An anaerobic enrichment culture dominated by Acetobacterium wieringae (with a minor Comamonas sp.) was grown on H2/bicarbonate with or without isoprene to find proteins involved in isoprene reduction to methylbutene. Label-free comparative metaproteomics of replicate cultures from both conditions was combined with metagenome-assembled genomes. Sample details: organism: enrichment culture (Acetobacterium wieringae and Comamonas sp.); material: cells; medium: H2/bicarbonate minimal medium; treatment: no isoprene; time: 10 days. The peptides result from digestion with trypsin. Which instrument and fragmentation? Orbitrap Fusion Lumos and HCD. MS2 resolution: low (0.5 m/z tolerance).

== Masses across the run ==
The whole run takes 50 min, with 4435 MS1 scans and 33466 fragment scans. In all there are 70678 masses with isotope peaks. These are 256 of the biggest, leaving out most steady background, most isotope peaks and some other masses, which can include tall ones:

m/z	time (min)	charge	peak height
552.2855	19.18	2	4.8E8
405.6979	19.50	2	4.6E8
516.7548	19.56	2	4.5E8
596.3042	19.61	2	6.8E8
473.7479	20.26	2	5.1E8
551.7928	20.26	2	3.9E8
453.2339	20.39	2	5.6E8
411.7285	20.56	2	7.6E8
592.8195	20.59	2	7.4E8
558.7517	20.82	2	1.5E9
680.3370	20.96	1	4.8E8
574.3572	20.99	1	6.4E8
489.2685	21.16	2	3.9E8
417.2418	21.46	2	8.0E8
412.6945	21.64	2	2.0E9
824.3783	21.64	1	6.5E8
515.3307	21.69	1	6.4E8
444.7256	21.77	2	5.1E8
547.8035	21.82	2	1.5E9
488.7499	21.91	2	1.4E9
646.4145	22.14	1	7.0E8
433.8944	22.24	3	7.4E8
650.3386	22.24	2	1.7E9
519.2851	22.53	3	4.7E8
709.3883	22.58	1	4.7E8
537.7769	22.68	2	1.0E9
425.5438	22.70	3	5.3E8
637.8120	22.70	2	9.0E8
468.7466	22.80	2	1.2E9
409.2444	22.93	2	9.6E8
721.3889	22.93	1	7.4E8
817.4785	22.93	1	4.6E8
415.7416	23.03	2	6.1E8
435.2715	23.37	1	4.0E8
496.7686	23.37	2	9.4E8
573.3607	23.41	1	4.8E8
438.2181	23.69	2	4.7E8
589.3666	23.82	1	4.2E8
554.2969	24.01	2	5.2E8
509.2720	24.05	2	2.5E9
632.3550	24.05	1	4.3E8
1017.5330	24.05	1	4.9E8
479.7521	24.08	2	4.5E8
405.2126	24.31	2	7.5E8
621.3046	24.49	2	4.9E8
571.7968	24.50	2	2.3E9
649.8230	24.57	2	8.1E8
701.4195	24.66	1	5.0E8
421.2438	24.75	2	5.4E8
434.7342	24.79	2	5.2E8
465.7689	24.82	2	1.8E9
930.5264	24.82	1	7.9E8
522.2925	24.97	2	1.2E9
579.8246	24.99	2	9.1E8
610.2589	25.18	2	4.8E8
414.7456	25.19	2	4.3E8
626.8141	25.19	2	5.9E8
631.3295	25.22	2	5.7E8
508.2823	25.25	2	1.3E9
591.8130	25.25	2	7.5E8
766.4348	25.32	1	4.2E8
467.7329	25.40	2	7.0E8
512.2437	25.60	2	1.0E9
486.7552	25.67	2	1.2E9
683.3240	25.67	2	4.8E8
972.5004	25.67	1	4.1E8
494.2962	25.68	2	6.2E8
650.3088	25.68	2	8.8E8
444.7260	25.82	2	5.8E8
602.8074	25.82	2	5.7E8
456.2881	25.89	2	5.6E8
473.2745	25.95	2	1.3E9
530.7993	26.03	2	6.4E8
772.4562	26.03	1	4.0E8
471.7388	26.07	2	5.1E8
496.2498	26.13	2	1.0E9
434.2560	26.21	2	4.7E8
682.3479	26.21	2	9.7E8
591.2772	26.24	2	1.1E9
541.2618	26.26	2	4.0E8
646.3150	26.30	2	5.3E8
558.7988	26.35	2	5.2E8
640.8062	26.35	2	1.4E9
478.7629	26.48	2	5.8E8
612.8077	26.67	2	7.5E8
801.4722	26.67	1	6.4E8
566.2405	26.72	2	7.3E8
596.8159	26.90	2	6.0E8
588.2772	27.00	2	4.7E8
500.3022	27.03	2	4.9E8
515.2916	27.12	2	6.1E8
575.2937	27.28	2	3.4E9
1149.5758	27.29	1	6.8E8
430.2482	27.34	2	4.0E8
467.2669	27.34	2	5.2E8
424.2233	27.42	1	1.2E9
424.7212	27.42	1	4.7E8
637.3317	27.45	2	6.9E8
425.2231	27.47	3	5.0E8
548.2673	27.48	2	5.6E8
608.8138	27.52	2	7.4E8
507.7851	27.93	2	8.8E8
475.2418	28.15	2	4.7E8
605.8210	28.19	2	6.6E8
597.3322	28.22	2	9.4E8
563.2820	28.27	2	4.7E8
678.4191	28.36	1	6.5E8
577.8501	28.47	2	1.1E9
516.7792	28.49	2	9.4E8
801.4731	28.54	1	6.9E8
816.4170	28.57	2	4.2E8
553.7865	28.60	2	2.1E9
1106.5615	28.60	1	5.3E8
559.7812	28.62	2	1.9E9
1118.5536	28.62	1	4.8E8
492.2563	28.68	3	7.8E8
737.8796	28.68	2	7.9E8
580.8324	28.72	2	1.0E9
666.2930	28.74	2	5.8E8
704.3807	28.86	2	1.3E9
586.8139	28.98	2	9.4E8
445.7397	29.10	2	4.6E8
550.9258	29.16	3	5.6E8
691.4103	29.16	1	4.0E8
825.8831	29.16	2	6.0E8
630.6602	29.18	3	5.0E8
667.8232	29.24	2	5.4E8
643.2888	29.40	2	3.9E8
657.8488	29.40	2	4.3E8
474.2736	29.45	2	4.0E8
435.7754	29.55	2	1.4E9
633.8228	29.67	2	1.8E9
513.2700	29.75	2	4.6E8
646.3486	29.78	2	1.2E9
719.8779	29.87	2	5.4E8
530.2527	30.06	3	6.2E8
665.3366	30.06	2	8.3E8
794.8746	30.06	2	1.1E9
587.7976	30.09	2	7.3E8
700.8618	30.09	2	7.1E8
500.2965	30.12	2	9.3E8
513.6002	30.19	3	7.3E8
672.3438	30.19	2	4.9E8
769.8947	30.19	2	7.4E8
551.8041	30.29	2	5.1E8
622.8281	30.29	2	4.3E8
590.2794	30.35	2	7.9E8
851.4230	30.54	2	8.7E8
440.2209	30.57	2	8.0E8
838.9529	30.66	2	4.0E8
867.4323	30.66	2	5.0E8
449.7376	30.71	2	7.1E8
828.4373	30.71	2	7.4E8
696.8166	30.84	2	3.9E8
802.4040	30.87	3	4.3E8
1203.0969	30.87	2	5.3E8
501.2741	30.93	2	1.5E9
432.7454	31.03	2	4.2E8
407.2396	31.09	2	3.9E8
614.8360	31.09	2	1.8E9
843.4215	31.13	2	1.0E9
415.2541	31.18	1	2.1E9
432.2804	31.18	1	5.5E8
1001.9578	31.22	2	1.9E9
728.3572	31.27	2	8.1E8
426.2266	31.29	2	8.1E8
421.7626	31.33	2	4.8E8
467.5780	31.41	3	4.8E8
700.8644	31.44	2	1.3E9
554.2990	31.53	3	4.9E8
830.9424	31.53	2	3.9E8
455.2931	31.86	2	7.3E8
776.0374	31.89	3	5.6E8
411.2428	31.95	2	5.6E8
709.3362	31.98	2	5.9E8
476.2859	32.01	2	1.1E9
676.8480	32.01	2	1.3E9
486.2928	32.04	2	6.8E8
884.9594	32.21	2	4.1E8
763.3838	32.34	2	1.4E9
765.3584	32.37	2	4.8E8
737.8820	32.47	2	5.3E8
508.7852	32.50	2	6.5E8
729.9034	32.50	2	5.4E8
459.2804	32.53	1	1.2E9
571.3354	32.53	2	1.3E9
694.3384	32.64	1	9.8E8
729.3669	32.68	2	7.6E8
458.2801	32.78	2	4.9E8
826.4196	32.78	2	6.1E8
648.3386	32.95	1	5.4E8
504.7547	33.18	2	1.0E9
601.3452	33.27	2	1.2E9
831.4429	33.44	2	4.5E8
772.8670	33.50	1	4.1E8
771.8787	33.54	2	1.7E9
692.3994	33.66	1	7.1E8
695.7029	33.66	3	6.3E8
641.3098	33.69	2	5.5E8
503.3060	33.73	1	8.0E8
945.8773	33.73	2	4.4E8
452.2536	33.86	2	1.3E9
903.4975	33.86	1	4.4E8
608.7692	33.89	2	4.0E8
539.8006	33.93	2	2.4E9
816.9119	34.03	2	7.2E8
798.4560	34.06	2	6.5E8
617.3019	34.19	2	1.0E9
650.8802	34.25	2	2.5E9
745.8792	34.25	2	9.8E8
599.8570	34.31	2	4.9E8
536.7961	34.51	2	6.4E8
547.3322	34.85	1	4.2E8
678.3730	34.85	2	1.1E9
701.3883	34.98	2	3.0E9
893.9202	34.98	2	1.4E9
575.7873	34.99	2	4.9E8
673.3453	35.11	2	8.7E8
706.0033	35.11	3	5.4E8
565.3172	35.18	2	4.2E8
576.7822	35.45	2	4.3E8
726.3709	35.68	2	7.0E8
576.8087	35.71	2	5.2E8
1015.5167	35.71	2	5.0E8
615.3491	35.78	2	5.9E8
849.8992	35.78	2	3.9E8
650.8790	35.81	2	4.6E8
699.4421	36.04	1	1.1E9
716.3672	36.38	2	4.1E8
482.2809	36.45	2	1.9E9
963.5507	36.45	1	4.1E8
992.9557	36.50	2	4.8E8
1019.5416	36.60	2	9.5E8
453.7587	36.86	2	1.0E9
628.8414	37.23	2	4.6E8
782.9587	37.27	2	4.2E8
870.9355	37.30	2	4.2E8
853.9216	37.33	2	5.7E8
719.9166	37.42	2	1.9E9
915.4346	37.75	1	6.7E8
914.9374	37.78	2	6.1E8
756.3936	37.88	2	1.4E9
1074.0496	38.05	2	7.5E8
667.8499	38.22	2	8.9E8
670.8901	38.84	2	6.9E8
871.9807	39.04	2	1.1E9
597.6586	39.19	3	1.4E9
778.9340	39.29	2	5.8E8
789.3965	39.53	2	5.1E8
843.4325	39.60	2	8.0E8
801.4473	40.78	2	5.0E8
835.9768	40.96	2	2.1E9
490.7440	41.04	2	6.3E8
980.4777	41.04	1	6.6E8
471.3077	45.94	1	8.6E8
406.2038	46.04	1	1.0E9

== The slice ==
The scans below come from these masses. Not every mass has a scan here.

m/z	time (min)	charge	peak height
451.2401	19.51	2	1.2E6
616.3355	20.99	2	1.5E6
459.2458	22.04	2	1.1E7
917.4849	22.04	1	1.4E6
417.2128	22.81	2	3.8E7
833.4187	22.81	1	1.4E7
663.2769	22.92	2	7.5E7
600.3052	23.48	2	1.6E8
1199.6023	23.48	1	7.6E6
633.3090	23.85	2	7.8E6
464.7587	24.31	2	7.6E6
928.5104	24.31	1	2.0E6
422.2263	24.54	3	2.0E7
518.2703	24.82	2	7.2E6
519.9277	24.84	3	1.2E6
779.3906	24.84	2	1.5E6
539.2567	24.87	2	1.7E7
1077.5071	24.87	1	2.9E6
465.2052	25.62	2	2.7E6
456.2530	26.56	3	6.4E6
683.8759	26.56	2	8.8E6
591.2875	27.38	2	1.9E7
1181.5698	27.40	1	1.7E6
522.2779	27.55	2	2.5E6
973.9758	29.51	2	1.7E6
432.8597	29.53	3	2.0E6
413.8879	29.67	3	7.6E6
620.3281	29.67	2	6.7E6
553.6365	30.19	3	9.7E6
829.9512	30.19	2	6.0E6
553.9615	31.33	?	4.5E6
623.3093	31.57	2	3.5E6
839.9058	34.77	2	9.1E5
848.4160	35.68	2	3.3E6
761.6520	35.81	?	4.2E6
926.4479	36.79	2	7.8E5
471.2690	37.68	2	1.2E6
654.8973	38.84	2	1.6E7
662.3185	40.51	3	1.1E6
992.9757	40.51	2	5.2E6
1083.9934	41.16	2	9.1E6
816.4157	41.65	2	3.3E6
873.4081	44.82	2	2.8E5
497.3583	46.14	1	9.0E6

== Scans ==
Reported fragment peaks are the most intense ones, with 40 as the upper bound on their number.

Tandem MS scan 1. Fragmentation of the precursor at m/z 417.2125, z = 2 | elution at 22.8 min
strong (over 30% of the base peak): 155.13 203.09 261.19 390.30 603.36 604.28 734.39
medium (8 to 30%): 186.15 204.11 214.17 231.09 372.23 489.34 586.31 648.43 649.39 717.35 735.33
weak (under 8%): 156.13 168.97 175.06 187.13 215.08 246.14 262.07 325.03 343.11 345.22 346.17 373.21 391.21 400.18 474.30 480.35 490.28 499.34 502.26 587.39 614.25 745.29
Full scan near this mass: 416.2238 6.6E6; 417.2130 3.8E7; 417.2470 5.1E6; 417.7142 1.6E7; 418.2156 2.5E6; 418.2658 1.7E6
Fragment annotation: 261.19: y3, 390.30: y4, 489.34: y5, 603.36: y6, 734.39: y7, 231.09: b2, 345.22: b3, 186.15: y2-H2O, 372.23: y4-H2O, 586.31: y6-NH3, 717.35: y7-NH3, 214.17: b2-NH3, 203.09: a2, 391.21: y4 isotope, 490.28: y5 isotope, 587.39: y6-NH3 isotope, 604.28: y6 isotope, 735.33: y7 isotope
Rank 1: VMNVEGGK
Match probability: 0.99

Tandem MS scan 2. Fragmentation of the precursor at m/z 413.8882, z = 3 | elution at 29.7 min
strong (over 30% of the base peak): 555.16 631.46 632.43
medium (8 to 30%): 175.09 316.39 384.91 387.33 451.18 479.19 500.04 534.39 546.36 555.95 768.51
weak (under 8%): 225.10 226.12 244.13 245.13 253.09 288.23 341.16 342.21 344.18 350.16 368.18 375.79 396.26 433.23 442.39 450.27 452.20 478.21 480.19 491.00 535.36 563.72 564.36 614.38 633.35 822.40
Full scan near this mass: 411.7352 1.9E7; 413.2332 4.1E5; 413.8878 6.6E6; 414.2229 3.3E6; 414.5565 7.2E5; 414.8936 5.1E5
Fragment annotation: 175.09: y1, 288.23: y2, 387.33: y3, 534.39: y4, 631.46: y5, 316.39: y5++, 768.51: y6, 384.91: y6++, 442.39: y7++, 500.04: y8++, 614.38: y5-NH3, 535.36: y4 isotope, 632.43: y5 isotope
Rank 1: IQDDHPFVIR
Match probability: 0.99

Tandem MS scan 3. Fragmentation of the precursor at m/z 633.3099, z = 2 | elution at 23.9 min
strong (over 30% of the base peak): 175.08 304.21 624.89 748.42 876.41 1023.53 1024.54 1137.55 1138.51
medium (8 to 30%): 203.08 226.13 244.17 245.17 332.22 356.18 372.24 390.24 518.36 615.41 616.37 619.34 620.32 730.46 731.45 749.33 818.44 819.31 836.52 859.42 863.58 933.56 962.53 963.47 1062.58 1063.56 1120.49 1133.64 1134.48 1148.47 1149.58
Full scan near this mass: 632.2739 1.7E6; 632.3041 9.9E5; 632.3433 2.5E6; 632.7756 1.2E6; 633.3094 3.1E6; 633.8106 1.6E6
Fragment annotation: 175.08: y1, 304.21: y2, 619.34: y5, 748.42: y6, 876.41: y7, 1023.53: y8, 1137.55: y9, 390.24: b3, 962.53: b8, 859.42: y7-NH3, 1120.49: y9-NH3, 226.13: b2-NH3, 372.24: b3-H2O, 518.36: b4 or y4, 730.46: b6-H2O or y6-H2O, 731.45: b6-NH3 or y6-NH3, 620.32: y5 isotope, 749.33: y6 isotope, 963.47: b8 isotope, 1024.54: y8 isotope, 1138.51: y9 isotope
Rank 1: KNFQETVDER
Match probability: 0.99

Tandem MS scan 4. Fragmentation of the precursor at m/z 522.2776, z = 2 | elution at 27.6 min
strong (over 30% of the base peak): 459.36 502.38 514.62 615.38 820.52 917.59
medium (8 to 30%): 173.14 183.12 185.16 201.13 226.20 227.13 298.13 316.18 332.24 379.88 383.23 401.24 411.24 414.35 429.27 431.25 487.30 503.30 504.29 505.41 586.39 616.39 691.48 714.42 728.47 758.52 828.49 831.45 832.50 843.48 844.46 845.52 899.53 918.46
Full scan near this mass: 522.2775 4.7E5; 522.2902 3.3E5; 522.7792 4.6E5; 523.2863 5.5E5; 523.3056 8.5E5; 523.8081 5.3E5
Fragment annotation: 431.25: y4, 502.38: y5, 615.38: y6, 728.47: y7, 843.48: y8, 201.13: b2, 316.18: b3, 429.27: b4, 183.12: b2-H2O, 298.13: b3-H2O, 411.24: b4-H2O, 173.14: a2, 401.24: a4, 503.30: y5 isotope, 616.39: y6 isotope, 844.46: y8 isotope
Rank 1: EADIIAQAGR
Match probability: 0.99

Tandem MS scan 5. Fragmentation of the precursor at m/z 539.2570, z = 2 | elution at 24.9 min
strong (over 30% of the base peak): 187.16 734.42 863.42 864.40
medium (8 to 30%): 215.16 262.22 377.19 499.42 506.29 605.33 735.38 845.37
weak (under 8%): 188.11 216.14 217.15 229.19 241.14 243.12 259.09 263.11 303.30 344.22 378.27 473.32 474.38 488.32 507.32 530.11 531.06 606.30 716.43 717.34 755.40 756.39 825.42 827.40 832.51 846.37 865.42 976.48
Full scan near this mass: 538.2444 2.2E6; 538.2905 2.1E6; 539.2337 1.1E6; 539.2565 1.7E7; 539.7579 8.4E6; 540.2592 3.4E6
Fragment annotation: 262.22: y2, 377.19: y3, 506.29: y4, 605.33: y5, 303.30: y5++, 734.42: y6, 863.42: y7, 976.48: y8, 215.16: b2, 344.22: b3, 473.32: b4, 488.32: y4-H2O, 716.43: y6-H2O, 845.37: y7-H2O, 187.16: a2, 378.27: y3 isotope, 507.32: y4 isotope, 606.30: y5 isotope, 735.38: y6 isotope, 864.40: y7 isotope
Rank 1: TLEEVEDSR
Match probability: 0.99

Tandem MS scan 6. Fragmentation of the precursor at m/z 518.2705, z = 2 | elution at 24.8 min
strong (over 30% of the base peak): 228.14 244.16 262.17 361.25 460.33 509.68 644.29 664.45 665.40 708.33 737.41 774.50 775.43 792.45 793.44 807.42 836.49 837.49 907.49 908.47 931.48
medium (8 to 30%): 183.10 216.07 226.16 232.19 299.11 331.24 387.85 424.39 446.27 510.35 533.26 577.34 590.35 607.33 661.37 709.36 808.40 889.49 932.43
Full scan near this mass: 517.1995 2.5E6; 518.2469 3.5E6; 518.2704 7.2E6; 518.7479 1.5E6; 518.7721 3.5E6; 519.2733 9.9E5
Fragment annotation: 262.17: y2, 446.27: y4, 577.34: y5, 836.49: y7, 907.49: y8, 331.24: b3, 590.35: b5, 661.37: b6, 774.50: b7, 387.85: b7++, 889.49: b8, 183.10: b2-NH3, 509.68: parent-H2O++, 837.49: y7 isotope, 908.47: y8 isotope
Rank 1: KAMQMAIDK
Match probability: 0.99

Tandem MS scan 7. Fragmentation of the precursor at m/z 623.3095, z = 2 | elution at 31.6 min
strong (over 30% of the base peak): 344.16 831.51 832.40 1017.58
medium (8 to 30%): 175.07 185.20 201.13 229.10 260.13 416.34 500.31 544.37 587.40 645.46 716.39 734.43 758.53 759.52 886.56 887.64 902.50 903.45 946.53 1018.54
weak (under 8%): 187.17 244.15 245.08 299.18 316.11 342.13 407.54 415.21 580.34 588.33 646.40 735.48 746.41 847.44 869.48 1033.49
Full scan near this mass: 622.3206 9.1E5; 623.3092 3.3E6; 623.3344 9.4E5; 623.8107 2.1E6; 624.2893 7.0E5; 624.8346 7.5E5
Fragment annotation: 175.07: y1, 500.31: y4, 587.40: y5, 734.43: y6, 831.51: y7, 416.34: y7++, 902.50: y8, 1017.58: y9, 229.10: b2, 344.16: b3, 415.21: b4, 746.41: b7, 716.39: y6-H2O, 201.13: a2, 316.11: a3, 588.33: y5 isotope, 735.48: y6 isotope, 832.40: y7 isotope, 903.45: y8 isotope, 1018.54: y9 isotope
Rank 1: VEDAPFSPIDR
Match probability: 0.99

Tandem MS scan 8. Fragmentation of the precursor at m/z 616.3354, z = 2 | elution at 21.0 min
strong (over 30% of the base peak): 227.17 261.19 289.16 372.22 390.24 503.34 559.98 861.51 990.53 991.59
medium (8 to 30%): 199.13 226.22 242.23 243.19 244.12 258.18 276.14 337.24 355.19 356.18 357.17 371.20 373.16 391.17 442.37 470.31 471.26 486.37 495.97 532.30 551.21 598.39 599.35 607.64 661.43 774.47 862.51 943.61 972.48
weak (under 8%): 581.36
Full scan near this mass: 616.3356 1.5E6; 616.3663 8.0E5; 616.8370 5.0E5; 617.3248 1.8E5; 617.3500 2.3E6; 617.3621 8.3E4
Fragment annotation: 289.16: y2, 532.30: y4, 661.43: y5, 774.47: y6, 861.51: y7, 990.53: y8, 495.97: y8++, 559.98: y9++, 242.23: b2, 371.20: b3, 943.61: b8, 972.48: y8-H2O, 607.64: parent-H2O++, 862.51: y7 isotope, 991.59: y8 isotope
Rank 1: LKESLEKDNR
Match probability: 0.99

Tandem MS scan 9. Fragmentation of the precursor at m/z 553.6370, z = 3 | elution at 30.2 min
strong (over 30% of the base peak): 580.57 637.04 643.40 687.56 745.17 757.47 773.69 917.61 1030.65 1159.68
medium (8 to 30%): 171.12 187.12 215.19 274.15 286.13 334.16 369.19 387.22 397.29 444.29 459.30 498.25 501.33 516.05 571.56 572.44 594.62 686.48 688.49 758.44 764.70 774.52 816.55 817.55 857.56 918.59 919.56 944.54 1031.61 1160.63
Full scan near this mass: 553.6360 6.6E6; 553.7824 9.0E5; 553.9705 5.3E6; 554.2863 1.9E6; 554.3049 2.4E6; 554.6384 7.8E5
Fragment annotation: 444.29: y4, 816.55: y7, 917.61: y8, 459.30: y8++, 1030.65: y9, 516.05: y9++, 1159.68: y10, 580.57: y10++, 637.04: y11++, 745.17: y13++, 773.69: y14++, 171.12: b2, 286.13: b3, 387.22: b4, 571.56: y10-H2O++, 764.70: y14-H2O++, 369.19: b4-H2O, 687.56: y6 or y12++, 817.55: y7 isotope, 918.59: y8 isotope, 1031.61: y9 isotope, 1160.63: y10 isotope
Rank 1: LGDTIEITESRPLSK
Match probability: 0.99

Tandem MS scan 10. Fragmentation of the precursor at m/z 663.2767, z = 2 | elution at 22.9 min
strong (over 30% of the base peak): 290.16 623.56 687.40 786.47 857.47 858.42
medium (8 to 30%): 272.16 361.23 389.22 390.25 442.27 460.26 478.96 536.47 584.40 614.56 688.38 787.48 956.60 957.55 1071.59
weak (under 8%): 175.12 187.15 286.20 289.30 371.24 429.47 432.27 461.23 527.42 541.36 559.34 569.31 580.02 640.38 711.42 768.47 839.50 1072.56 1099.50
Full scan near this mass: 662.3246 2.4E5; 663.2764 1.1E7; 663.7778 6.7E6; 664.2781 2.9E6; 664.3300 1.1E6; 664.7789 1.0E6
Fragment annotation: -
Rank 1: unidentified

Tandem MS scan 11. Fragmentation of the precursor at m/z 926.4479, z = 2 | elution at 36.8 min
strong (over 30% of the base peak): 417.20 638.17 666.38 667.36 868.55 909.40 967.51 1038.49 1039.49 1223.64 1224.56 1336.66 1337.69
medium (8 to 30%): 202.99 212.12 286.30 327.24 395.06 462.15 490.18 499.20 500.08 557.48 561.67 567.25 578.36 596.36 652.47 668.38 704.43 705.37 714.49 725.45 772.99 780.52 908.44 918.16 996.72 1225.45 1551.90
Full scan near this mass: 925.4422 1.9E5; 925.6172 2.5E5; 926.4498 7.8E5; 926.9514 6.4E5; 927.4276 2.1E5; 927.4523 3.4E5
Fragment annotation: 462.15: y4, 868.55: y7, 967.51: y8, 1038.49: y9, 1223.64: y11, 1336.66: y12, 202.99: b2, 417.20: b4, 499.20: b5-NH3, 1039.49: y9 isotope, 1224.56: y11 isotope, 1337.69: y12 isotope
Rank 1: AMVDVLGQAVYQDAESR
Match probability: 0.99

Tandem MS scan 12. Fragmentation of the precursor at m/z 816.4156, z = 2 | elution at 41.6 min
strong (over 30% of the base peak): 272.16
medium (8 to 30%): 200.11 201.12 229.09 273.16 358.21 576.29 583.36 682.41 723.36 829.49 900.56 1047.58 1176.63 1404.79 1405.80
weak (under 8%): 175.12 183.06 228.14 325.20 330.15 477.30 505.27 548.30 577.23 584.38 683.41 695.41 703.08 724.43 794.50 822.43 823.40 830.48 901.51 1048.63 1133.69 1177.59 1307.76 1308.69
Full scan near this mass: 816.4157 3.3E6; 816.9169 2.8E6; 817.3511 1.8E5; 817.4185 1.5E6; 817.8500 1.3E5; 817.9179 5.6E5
Fragment annotation: 175.12: y1, 272.16: y2, 583.36: y5, 682.41: y6, 829.49: y7, 900.56: y8, 1047.58: y9, 1176.63: y10, 1307.76: y11, 1404.79: y12, 703.08: y12++, 228.14: b2, 325.20: b3, 200.11: a2, 584.38: y5 isotope, 683.41: y6 isotope, 830.48: y7 isotope, 901.51: y8 isotope, 1048.63: y9 isotope, 1177.59: y10 isotope, 1308.69: y11 isotope, 1405.80: y12 isotope
Rank 1: NLPMEFAFVPVDPR
Match probability: 0.99

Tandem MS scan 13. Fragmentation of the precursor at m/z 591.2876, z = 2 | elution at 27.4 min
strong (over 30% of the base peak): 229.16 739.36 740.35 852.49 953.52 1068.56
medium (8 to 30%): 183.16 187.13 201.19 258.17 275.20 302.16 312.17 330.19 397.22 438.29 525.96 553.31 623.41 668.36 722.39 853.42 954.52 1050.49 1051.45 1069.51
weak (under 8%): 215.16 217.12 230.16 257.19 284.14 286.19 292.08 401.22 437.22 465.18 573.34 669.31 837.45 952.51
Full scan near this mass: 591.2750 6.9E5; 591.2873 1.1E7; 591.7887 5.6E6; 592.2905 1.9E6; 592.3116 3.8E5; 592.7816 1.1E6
Fragment annotation: 275.20: y2, 438.29: y3, 553.31: y4, 668.36: y5, 739.36: y6, 852.49: y7, 953.52: y8, 1068.56: y9, 229.16: b2, 330.19: b3, 257.19: y2-H2O, 258.17: y2-NH3, 722.39: y6-NH3, 1050.49: y9-H2O, 525.96: y9-H2O++, 312.17: b3-H2O, 201.19: a2, 302.16: a3, 669.31: y5 isotope, 740.35: y6 isotope, 853.42: y7 isotope, 954.52: y8 isotope, 1051.45: y9-H2O isotope, 1069.51: y9 isotope
Rank 1: IDTLADDYQK
Match probability: 0.99

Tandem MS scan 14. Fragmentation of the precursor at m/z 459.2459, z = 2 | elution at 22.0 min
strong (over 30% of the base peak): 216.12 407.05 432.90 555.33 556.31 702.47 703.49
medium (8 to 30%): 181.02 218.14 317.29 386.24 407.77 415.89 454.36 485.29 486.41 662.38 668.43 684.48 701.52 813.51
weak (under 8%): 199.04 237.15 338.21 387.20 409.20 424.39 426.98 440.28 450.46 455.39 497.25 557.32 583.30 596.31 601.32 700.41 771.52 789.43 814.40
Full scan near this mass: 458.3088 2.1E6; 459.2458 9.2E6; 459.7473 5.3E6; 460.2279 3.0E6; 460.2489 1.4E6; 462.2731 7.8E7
Fragment annotation: 218.14: y2, 317.29: y3, 454.36: y4, 555.33: y5, 702.47: y6, 415.89: y7++, 216.12: b2, 601.32: b5, 700.41: b6, 771.52: b7, 386.24: b7++, 684.48: y6-H2O, 813.51: y7-NH3, 199.04: b2-NH3, 583.30: b5-H2O, 450.46: parent-H2O++, 703.49: y6 isotope
Rank 1: SQFTHVAK
Match probability: 0.99

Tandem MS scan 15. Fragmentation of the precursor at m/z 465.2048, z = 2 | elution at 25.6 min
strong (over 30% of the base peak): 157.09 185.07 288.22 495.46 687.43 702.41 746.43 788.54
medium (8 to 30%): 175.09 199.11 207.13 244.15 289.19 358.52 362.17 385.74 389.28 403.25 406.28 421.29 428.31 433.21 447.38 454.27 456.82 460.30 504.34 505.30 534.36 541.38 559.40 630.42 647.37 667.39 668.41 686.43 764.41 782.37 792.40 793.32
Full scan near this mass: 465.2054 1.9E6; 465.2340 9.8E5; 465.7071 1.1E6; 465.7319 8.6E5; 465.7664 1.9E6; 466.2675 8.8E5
Fragment annotation: 175.09: y1, 288.22: y2, 403.25: y3, 504.34: y4, 667.39: y5, 782.37: y6, 157.09: y1-H2O, 764.41: y6-H2O, 505.30: y4 isotope, 668.41: y5 isotope
Rank 1: M[Oxidation]DYTDIR
Match probability: 0.99

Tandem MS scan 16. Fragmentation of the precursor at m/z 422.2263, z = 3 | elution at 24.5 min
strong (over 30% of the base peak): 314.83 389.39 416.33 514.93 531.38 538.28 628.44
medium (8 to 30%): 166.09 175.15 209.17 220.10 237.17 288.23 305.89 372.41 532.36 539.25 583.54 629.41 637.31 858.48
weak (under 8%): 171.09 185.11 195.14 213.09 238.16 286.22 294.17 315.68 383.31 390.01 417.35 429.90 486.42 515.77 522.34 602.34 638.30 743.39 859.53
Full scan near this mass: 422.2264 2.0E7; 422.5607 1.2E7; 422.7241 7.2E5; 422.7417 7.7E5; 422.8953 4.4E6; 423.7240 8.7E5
Fragment annotation: 175.15: y1, 288.23: y2, 416.33: y3, 531.38: y4, 628.44: y5, 314.83: y5++, 743.39: y6, 372.41: y6++, 858.48: y7, 429.90: y7++, 486.42: y8++, 514.93: y9++, 583.54: y10++, 389.39: y10+++, 237.17: b2, 294.17: b3, 522.34: b5, 637.31: b6, 305.89: y5-H2O++, 220.10: b2-NH3, 209.17: a2, 417.35: y3 isotope, 532.36: y4 isotope, 629.41: y5 isotope, 638.30: b6 isotope, 859.53: y7 isotope
Rank 1: VHGLDDPDKIR
Match probability: 0.99

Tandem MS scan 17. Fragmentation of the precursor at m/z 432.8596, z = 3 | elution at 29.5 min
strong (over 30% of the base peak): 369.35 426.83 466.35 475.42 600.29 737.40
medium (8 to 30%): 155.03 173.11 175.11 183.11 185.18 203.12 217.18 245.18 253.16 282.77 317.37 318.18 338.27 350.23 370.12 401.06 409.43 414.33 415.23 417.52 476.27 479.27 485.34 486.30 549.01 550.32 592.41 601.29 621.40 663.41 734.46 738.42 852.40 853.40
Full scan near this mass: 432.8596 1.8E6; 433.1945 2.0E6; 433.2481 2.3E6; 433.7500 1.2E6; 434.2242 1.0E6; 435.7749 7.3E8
Fragment annotation: 175.11: y1, 338.27: y2, 485.34: y3, 600.29: y4, 737.40: y5, 369.35: y5++, 852.40: y6, 426.83: y6++, 475.42: y7++, 549.01: y8++, 466.35: y7-H2O++, 183.11: b2-H2O, 173.11: a2, 486.30: y3 isotope, 601.29: y4 isotope, 738.42: y5 isotope, 853.40: y6 isotope
Rank 1: EAFPDHDFYR
Match probability: 0.99

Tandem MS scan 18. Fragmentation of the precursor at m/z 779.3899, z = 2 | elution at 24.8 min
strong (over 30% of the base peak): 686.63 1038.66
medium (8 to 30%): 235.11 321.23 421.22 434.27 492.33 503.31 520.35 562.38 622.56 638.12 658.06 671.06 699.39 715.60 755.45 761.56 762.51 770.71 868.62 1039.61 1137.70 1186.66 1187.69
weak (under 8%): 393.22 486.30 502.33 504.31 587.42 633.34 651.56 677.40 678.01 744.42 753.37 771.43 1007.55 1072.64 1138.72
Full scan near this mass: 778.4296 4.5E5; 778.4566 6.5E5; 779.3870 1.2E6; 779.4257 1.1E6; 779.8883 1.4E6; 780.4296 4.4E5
Fragment annotation: 321.23: y3, 434.27: y4, 562.38: y5, 699.39: y6, 1072.64: y9, 1186.66: y10, 658.06: y11++, 486.30: b4, 587.42: a5, 770.71: parent-H2O++, 1187.69: y10 isotope
Rank 1: NEKNEMLHQISSK
Match probability: 0.90

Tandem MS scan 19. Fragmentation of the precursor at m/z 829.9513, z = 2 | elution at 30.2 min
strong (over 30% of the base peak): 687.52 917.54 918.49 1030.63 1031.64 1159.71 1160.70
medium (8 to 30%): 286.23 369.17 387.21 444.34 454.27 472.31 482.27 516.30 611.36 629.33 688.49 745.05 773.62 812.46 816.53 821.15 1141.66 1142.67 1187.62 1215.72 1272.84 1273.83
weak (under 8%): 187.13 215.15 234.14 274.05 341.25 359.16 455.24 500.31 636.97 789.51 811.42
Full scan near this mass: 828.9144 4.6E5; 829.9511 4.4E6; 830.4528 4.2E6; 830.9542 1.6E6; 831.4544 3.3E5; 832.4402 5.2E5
The same neutral mass as scan 9, at another charge and at about the same time. Recurring here: that scan's y7, y8, y9, y9++, y10, y11++, y13++ and y14++.
Fragment annotation: 234.14: y2, 444.34: y4, 687.52: y6, 816.53: y7, 917.54: y8, 1030.63: y9, 516.30: y9++, 1159.71: y10, 1272.84: y11, 636.97: y11++, 745.05: y13++, 773.62: y14++, 286.23: b3, 387.21: b4, 500.31: b5, 629.33: b6, 1215.72: b11, 1141.66: y10-H2O, 369.17: b4-H2O, 482.27: b5-H2O, 611.36: b6-H2O, 359.16: a4, 472.31: a5, 821.15: parent-H2O++, 688.49: y6 isotope, 918.49: y8 isotope, 1031.64: y9 isotope, 1160.70: y10 isotope, 1273.83: y11 isotope
Rank 1: LGDTIEITESRPLSK
Match probability: 0.99

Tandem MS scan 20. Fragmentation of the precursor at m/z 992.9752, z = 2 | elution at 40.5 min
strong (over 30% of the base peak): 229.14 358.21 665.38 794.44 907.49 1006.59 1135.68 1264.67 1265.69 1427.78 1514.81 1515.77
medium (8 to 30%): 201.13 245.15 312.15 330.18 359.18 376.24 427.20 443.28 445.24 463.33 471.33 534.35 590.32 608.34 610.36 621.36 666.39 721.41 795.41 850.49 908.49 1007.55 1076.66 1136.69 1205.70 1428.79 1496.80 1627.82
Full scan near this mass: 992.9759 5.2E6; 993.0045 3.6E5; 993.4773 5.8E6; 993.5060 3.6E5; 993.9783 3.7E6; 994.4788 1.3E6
Fragment annotation: 376.24: y4, 463.33: y5, 534.35: y6, 665.38: y7, 794.44: y8, 907.49: y9, 1006.59: y10, 1135.68: y11, 1264.67: y12, 1427.78: y13, 1514.81: y14, 1627.82: y15, 229.14: b2, 358.21: b3, 471.33: b4, 721.41: b6, 850.49: b7, 1496.80: y14-H2O, 330.18: a3, 443.28: a4, 201.13: a2 or y2-NH3, 445.24: y5-H2O or y9-H2O++, 359.18: b3 isotope, 666.39: y7 isotope, 795.41: y8 isotope, 908.49: y9 isotope, 1007.55: y10 isotope, 1136.69: y11 isotope, 1265.69: y12 isotope, 1428.79: y13 isotope, 1515.77: y14 isotope
Rank 1: IDEISYEEVLEMASTGAK
Match probability: 0.99

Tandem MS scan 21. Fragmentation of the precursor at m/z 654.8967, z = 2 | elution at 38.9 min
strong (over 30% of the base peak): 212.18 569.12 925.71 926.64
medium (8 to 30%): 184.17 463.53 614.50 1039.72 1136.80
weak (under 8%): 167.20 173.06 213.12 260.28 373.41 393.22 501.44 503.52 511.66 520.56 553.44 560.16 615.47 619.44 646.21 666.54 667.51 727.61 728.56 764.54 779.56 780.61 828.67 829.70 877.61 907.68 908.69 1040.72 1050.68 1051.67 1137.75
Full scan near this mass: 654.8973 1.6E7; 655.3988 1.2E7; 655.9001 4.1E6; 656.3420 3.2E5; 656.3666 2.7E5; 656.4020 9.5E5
Fragment annotation: 260.28: y2, 373.41: y3, 501.44: y4, 614.50: y5, 727.61: y6, 828.67: y7, 925.71: y8, 463.53: y8++, 1039.72: y9, 520.56: y9++, 1136.80: y10, 569.12: y10++, 619.44: y11++, 173.06: b2, 907.68: y8-H2O, 615.47: y5 isotope, 728.56: y6 isotope, 829.70: y7 isotope, 926.64: y8 isotope, 1040.72: y9 isotope, 1137.75: y10 isotope
Rank 1: ATPNPTILQILK
Match probability: 0.99

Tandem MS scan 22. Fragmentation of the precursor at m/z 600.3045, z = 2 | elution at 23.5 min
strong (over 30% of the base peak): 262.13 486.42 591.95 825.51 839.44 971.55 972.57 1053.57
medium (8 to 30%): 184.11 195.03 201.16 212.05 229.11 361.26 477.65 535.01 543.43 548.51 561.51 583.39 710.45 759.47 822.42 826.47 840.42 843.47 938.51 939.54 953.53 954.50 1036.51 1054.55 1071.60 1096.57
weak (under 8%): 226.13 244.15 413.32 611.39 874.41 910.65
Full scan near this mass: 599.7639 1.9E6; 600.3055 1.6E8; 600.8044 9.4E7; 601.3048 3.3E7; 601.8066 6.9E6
Fragment annotation: 262.13: y2, 361.26: y3, 759.47: y6, 874.41: y7, 971.55: y8, 486.42: y8++, 543.43: y9++, 229.11: b2, 710.45: b6, 839.44: b7, 938.51: b8, 1053.57: b9, 244.15: y2-H2O, 953.53: y8-H2O, 954.50: y8-NH3, 212.05: b2-NH3, 822.42: b7-NH3, 1036.51: b9-NH3, 201.16: a2, 413.32: a4, 910.65: a8, 840.42: b7 isotope, 939.54: b8 isotope, 972.57: y8 isotope, 1054.55: b9 isotope
Rank 1: NNPDRLEVDK
Match probability: 0.99

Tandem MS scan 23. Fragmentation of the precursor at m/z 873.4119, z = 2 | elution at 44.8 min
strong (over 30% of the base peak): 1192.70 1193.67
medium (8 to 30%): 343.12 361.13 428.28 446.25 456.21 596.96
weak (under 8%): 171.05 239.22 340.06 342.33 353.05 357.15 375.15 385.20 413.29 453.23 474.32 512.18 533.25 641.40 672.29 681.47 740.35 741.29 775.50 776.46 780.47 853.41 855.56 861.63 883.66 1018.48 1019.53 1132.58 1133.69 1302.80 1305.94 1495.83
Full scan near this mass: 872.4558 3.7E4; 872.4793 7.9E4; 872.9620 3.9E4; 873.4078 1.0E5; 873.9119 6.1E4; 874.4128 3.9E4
Fragment annotation: -
Rank 1: no peptide assigned

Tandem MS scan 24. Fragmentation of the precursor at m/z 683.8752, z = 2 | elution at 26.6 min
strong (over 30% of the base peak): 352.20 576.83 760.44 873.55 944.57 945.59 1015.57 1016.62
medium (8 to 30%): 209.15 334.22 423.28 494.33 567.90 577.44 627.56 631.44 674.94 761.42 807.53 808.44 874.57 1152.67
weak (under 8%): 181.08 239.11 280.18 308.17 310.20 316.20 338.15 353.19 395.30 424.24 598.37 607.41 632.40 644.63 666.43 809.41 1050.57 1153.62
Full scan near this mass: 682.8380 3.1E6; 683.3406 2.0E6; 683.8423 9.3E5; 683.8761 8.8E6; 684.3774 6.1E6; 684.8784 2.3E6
Fragment annotation: 631.44: y6, 760.44: y7, 873.55: y8, 944.57: y9, 1015.57: y10, 1152.67: y11, 576.83: y11++, 627.56: y12++, 352.20: b3, 423.28: b4, 494.33: b5, 607.41: b6, 567.90: y11-H2O++, 334.22: b3-H2O, 395.30: a4, 674.94: parent-H2O++, 353.19: b3 isotope, 424.24: b4 isotope, 632.40: y6 isotope, 761.42: y7 isotope, 874.57: y8 isotope, 945.59: y9 isotope, 1016.62: y10 isotope, 1153.62: y11 isotope
Rank 1: LTHAAIEGQLGTR
Match probability: 0.99

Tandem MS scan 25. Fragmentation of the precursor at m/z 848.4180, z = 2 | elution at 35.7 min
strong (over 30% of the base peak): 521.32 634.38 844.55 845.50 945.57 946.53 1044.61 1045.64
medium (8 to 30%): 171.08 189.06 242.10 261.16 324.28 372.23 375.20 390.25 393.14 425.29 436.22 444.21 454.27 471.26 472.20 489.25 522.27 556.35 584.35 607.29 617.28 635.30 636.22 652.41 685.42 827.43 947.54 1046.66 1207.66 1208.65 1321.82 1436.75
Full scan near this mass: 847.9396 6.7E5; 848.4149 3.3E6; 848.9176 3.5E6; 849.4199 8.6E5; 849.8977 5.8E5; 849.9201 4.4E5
Fragment annotation: 261.16: y2, 390.25: y3, 521.32: y4, 634.38: y5, 844.55: y7, 945.57: y8, 1044.61: y9, 1207.66: y10, 1321.82: y11, 1436.75: y12, 189.06: b2, 375.20: b4, 489.25: b5, 372.23: y3-H2O, 617.28: y5-NH3, 827.43: y7-NH3, 171.08: b2-H2O, 242.10: b3-H2O, 471.26: b5-H2O, 472.20: b5-NH3, 652.41: b6 or y11-H2O++, 522.27: y4 isotope, 845.50: y7 isotope, 946.53: y8 isotope, 1045.64: y9 isotope, 1208.65: y10 isotope
Rank 1: TSADNYVTPLLMENK
Match probability: 0.99

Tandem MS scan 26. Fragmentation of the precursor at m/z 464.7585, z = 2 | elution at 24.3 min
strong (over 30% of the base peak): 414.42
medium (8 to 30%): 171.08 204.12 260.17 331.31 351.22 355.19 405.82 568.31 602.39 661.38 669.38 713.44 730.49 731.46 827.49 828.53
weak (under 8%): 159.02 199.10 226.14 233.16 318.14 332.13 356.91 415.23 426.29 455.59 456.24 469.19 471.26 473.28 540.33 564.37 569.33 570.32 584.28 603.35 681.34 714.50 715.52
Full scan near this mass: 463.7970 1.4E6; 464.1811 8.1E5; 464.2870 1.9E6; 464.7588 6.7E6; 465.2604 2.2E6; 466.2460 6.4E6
Fragment annotation: 260.17: y2, 473.28: y4, 602.39: y5, 730.49: y6, 827.49: y7, 414.42: y7++, 199.10: b2, 570.32: b5, 669.38: b6, 584.28: y5-H2O, 713.44: y6-NH3, 171.08: a2, 603.35: y5 isotope, 714.50: y6-NH3 isotope, 731.46: y6 isotope, 828.53: y7 isotope
Rank 1: TPQENVIK
Match probability: 0.99

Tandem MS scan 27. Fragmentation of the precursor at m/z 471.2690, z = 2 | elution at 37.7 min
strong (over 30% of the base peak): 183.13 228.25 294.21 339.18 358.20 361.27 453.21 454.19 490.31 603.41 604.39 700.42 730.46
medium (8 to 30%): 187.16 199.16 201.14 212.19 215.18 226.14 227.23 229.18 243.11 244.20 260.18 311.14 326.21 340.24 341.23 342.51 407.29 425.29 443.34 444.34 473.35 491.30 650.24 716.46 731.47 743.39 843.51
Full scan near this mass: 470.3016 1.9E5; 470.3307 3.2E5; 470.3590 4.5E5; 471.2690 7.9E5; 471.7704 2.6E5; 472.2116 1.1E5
Fragment annotation: 260.18: y2, 361.27: y3, 490.31: y4, 603.41: y5, 716.46: y6, 226.14: b2, 339.18: b3, 311.14: a3, 491.30: y4 isotope, 604.39: y5 isotope
Rank 1: [Gln->pyro-Glu]-QNLLETIK
Match probability: 0.99

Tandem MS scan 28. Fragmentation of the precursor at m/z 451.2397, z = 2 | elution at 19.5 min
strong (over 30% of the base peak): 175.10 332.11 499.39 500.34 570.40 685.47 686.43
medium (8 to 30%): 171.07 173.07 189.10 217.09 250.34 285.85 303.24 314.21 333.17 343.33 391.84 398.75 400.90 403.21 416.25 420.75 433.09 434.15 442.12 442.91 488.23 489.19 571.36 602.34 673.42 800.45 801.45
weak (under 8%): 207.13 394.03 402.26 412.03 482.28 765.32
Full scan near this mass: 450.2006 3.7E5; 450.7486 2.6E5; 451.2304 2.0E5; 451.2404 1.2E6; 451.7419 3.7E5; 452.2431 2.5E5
Fragment annotation: 175.10: y1, 303.24: y2, 402.26: y3, 499.39: y4, 250.34: y4++, 570.40: y5, 285.85: y5++, 685.47: y6, 343.33: y6++, 800.45: y7, 400.90: y7++, 217.09: b2, 332.11: b3, 403.21: b4, 314.21: b3-H2O, 189.10: a2, 442.12: parent-H2O++, 500.34: y4 isotope, 571.36: y5 isotope, 686.43: y6 isotope, 801.45: y7 isotope
Rank 1: TDDAPVKR
Match probability: 0.99

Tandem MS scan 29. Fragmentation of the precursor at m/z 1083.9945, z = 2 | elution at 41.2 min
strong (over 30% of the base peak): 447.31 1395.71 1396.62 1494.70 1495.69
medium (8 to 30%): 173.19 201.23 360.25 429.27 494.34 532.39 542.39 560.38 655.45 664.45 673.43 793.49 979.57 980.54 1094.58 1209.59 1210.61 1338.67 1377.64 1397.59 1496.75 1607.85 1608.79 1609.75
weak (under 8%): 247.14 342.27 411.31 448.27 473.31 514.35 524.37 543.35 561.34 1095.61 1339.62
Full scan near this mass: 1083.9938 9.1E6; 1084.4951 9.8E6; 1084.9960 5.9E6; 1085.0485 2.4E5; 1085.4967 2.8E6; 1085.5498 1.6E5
Fragment annotation: 494.34: y4, 664.45: y6, 793.49: y7, 979.57: y9, 1094.58: y10, 1209.59: y11, 1338.67: y12, 1395.71: y13, 1494.70: y14, 1607.85: y15, 201.23: b2, 447.31: b4, 560.38: b5, 673.43: b6, 1377.64: y13-H2O, 429.27: b4-H2O, 542.39: b5-H2O, 655.45: b6-H2O, 173.19: a2, 532.39: a5, 448.27: b4 isotope, 561.34: b5 isotope, 980.54: y9 isotope, 1095.61: y10 isotope, 1210.61: y11 isotope, 1339.62: y12 isotope, 1396.62: y13 isotope, 1495.69: y14 isotope, 1608.79: y15 isotope
Rank 1: SIMDILVGEDDGEEGLSEMK
Match probability: 0.99

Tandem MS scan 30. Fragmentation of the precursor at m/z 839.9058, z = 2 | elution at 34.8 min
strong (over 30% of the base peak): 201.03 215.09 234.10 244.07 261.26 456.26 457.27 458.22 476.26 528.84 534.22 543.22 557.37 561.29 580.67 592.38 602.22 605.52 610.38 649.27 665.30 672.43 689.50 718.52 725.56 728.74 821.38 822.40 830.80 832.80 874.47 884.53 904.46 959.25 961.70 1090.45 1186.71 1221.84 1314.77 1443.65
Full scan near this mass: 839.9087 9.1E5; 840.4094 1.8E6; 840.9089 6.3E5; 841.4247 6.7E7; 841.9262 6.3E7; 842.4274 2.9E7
Fragment annotation: 261.26: y2, 534.22: y4, 605.52: y5, 874.47: y8, 961.70: y9, 1090.45: y10, 1221.84: y11, 201.03: b2, 458.22: b4, 718.52: y6 or b6, 830.80: parent-H2O++
Rank 1: LSEQMESGVLASWNK
Match probability: 0.95

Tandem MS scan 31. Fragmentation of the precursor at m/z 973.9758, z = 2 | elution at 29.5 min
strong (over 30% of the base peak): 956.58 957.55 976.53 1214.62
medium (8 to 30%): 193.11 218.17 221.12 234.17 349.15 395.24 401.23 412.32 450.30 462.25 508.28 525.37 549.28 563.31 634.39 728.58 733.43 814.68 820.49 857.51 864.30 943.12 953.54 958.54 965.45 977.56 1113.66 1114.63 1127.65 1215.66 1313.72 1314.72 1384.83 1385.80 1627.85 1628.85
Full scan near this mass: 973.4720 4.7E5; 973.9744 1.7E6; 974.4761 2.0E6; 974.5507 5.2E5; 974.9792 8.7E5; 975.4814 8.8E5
Fragment annotation: 218.17: y2, 462.25: y4, 549.28: y5, 820.49: y8, 976.53: y10, 1113.66: y11, 1214.62: y12, 1313.72: y13, 1384.83: y14, 728.58: y15++, 1627.85: y17, 814.68: y17++, 864.30: y18++, 221.12: b2, 563.31: b6, 634.39: b7, 733.43: b8, 1127.65: b12, 953.54: b10-H2O, 193.11: a2, 349.15: a4, 977.56: y10 isotope, 1114.63: y11 isotope, 1215.66: y12 isotope, 1314.72: y13 isotope, 1385.80: y14 isotope, 1628.85: y17 isotope
Rank 1: GYVGDAAVTHGVGTISDEAK
Match probability: 0.99

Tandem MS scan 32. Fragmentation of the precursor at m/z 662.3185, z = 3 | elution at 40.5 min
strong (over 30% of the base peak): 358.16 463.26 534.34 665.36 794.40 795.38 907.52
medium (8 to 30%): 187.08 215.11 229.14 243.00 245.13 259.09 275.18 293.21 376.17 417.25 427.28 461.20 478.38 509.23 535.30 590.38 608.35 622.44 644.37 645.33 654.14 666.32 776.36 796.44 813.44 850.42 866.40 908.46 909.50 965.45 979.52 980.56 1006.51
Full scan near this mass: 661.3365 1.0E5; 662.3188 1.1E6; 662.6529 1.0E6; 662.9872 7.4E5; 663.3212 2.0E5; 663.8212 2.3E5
Same neutral mass as scan 20, in a different charge state and at about the same time. Recurring here: that scan's b7, y4, y5, y6, y7, y8, y9 and y10.
Fragment annotation: 275.18: y3, 376.17: y4, 463.26: y5, 534.34: y6, 665.36: y7, 794.40: y8, 907.52: y9, 1006.51: y10, 229.14: b2, 358.16: b3, 850.42: b7, 979.52: b8, 776.36: y8-H2O, 535.30: y6 isotope, 666.32: y7 isotope, 795.38: y8 isotope, 908.46: y9 isotope, 980.56: b8 isotope
Rank 1: IDEISYEEVLEMASTGAK
Match probability: 0.99

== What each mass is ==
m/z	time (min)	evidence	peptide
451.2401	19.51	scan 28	TDDAPVKR
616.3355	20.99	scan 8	LKESLEKDNR
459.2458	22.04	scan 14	SQFTHVAK
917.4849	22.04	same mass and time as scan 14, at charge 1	SQFTHVAK
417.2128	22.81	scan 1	VMNVEGGK
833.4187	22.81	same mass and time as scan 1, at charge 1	VMNVEGGK
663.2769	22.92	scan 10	not assigned
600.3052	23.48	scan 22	NNPDRLEVDK
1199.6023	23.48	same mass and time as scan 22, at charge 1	NNPDRLEVDK
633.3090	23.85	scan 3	KNFQETVDER
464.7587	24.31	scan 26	TPQENVIK
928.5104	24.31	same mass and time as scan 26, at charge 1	TPQENVIK
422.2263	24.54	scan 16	VHGLDDPDKIR
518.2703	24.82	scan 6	KAMQMAIDK
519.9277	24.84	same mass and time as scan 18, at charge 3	NEKNEMLHQISSK
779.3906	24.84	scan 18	NEKNEMLHQISSK
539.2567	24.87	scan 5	TLEEVEDSR
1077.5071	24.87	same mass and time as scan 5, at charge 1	TLEEVEDSR
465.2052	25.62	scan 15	M[Oxidation]DYTDIR
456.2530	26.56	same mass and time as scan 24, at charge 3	LTHAAIEGQLGTR
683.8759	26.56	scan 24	LTHAAIEGQLGTR
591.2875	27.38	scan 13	IDTLADDYQK
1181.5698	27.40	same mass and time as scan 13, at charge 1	IDTLADDYQK
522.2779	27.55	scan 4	EADIIAQAGR
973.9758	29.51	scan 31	GYVGDAAVTHGVGTISDEAK
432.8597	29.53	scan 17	EAFPDHDFYR
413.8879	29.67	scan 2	IQDDHPFVIR
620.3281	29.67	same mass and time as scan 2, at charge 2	IQDDHPFVIR
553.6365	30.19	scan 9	LGDTIEITESRPLSK
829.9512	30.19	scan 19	LGDTIEITESRPLSK
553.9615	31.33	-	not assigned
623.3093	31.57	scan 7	VEDAPFSPIDR
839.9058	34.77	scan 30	LSEQMESGVLASWNK
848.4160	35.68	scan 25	TSADNYVTPLLMENK
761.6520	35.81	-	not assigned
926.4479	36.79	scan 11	AMVDVLGQAVYQDAESR
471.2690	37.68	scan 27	[Gln->pyro-Glu]-QNLLETIK
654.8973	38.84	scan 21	ATPNPTILQILK
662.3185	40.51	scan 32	IDEISYEEVLEMASTGAK
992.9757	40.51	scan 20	IDEISYEEVLEMASTGAK
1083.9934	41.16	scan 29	SIMDILVGEDDGEEGLSEMK
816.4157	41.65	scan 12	NLPMEFAFVPVDPR
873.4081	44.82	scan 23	not assigned
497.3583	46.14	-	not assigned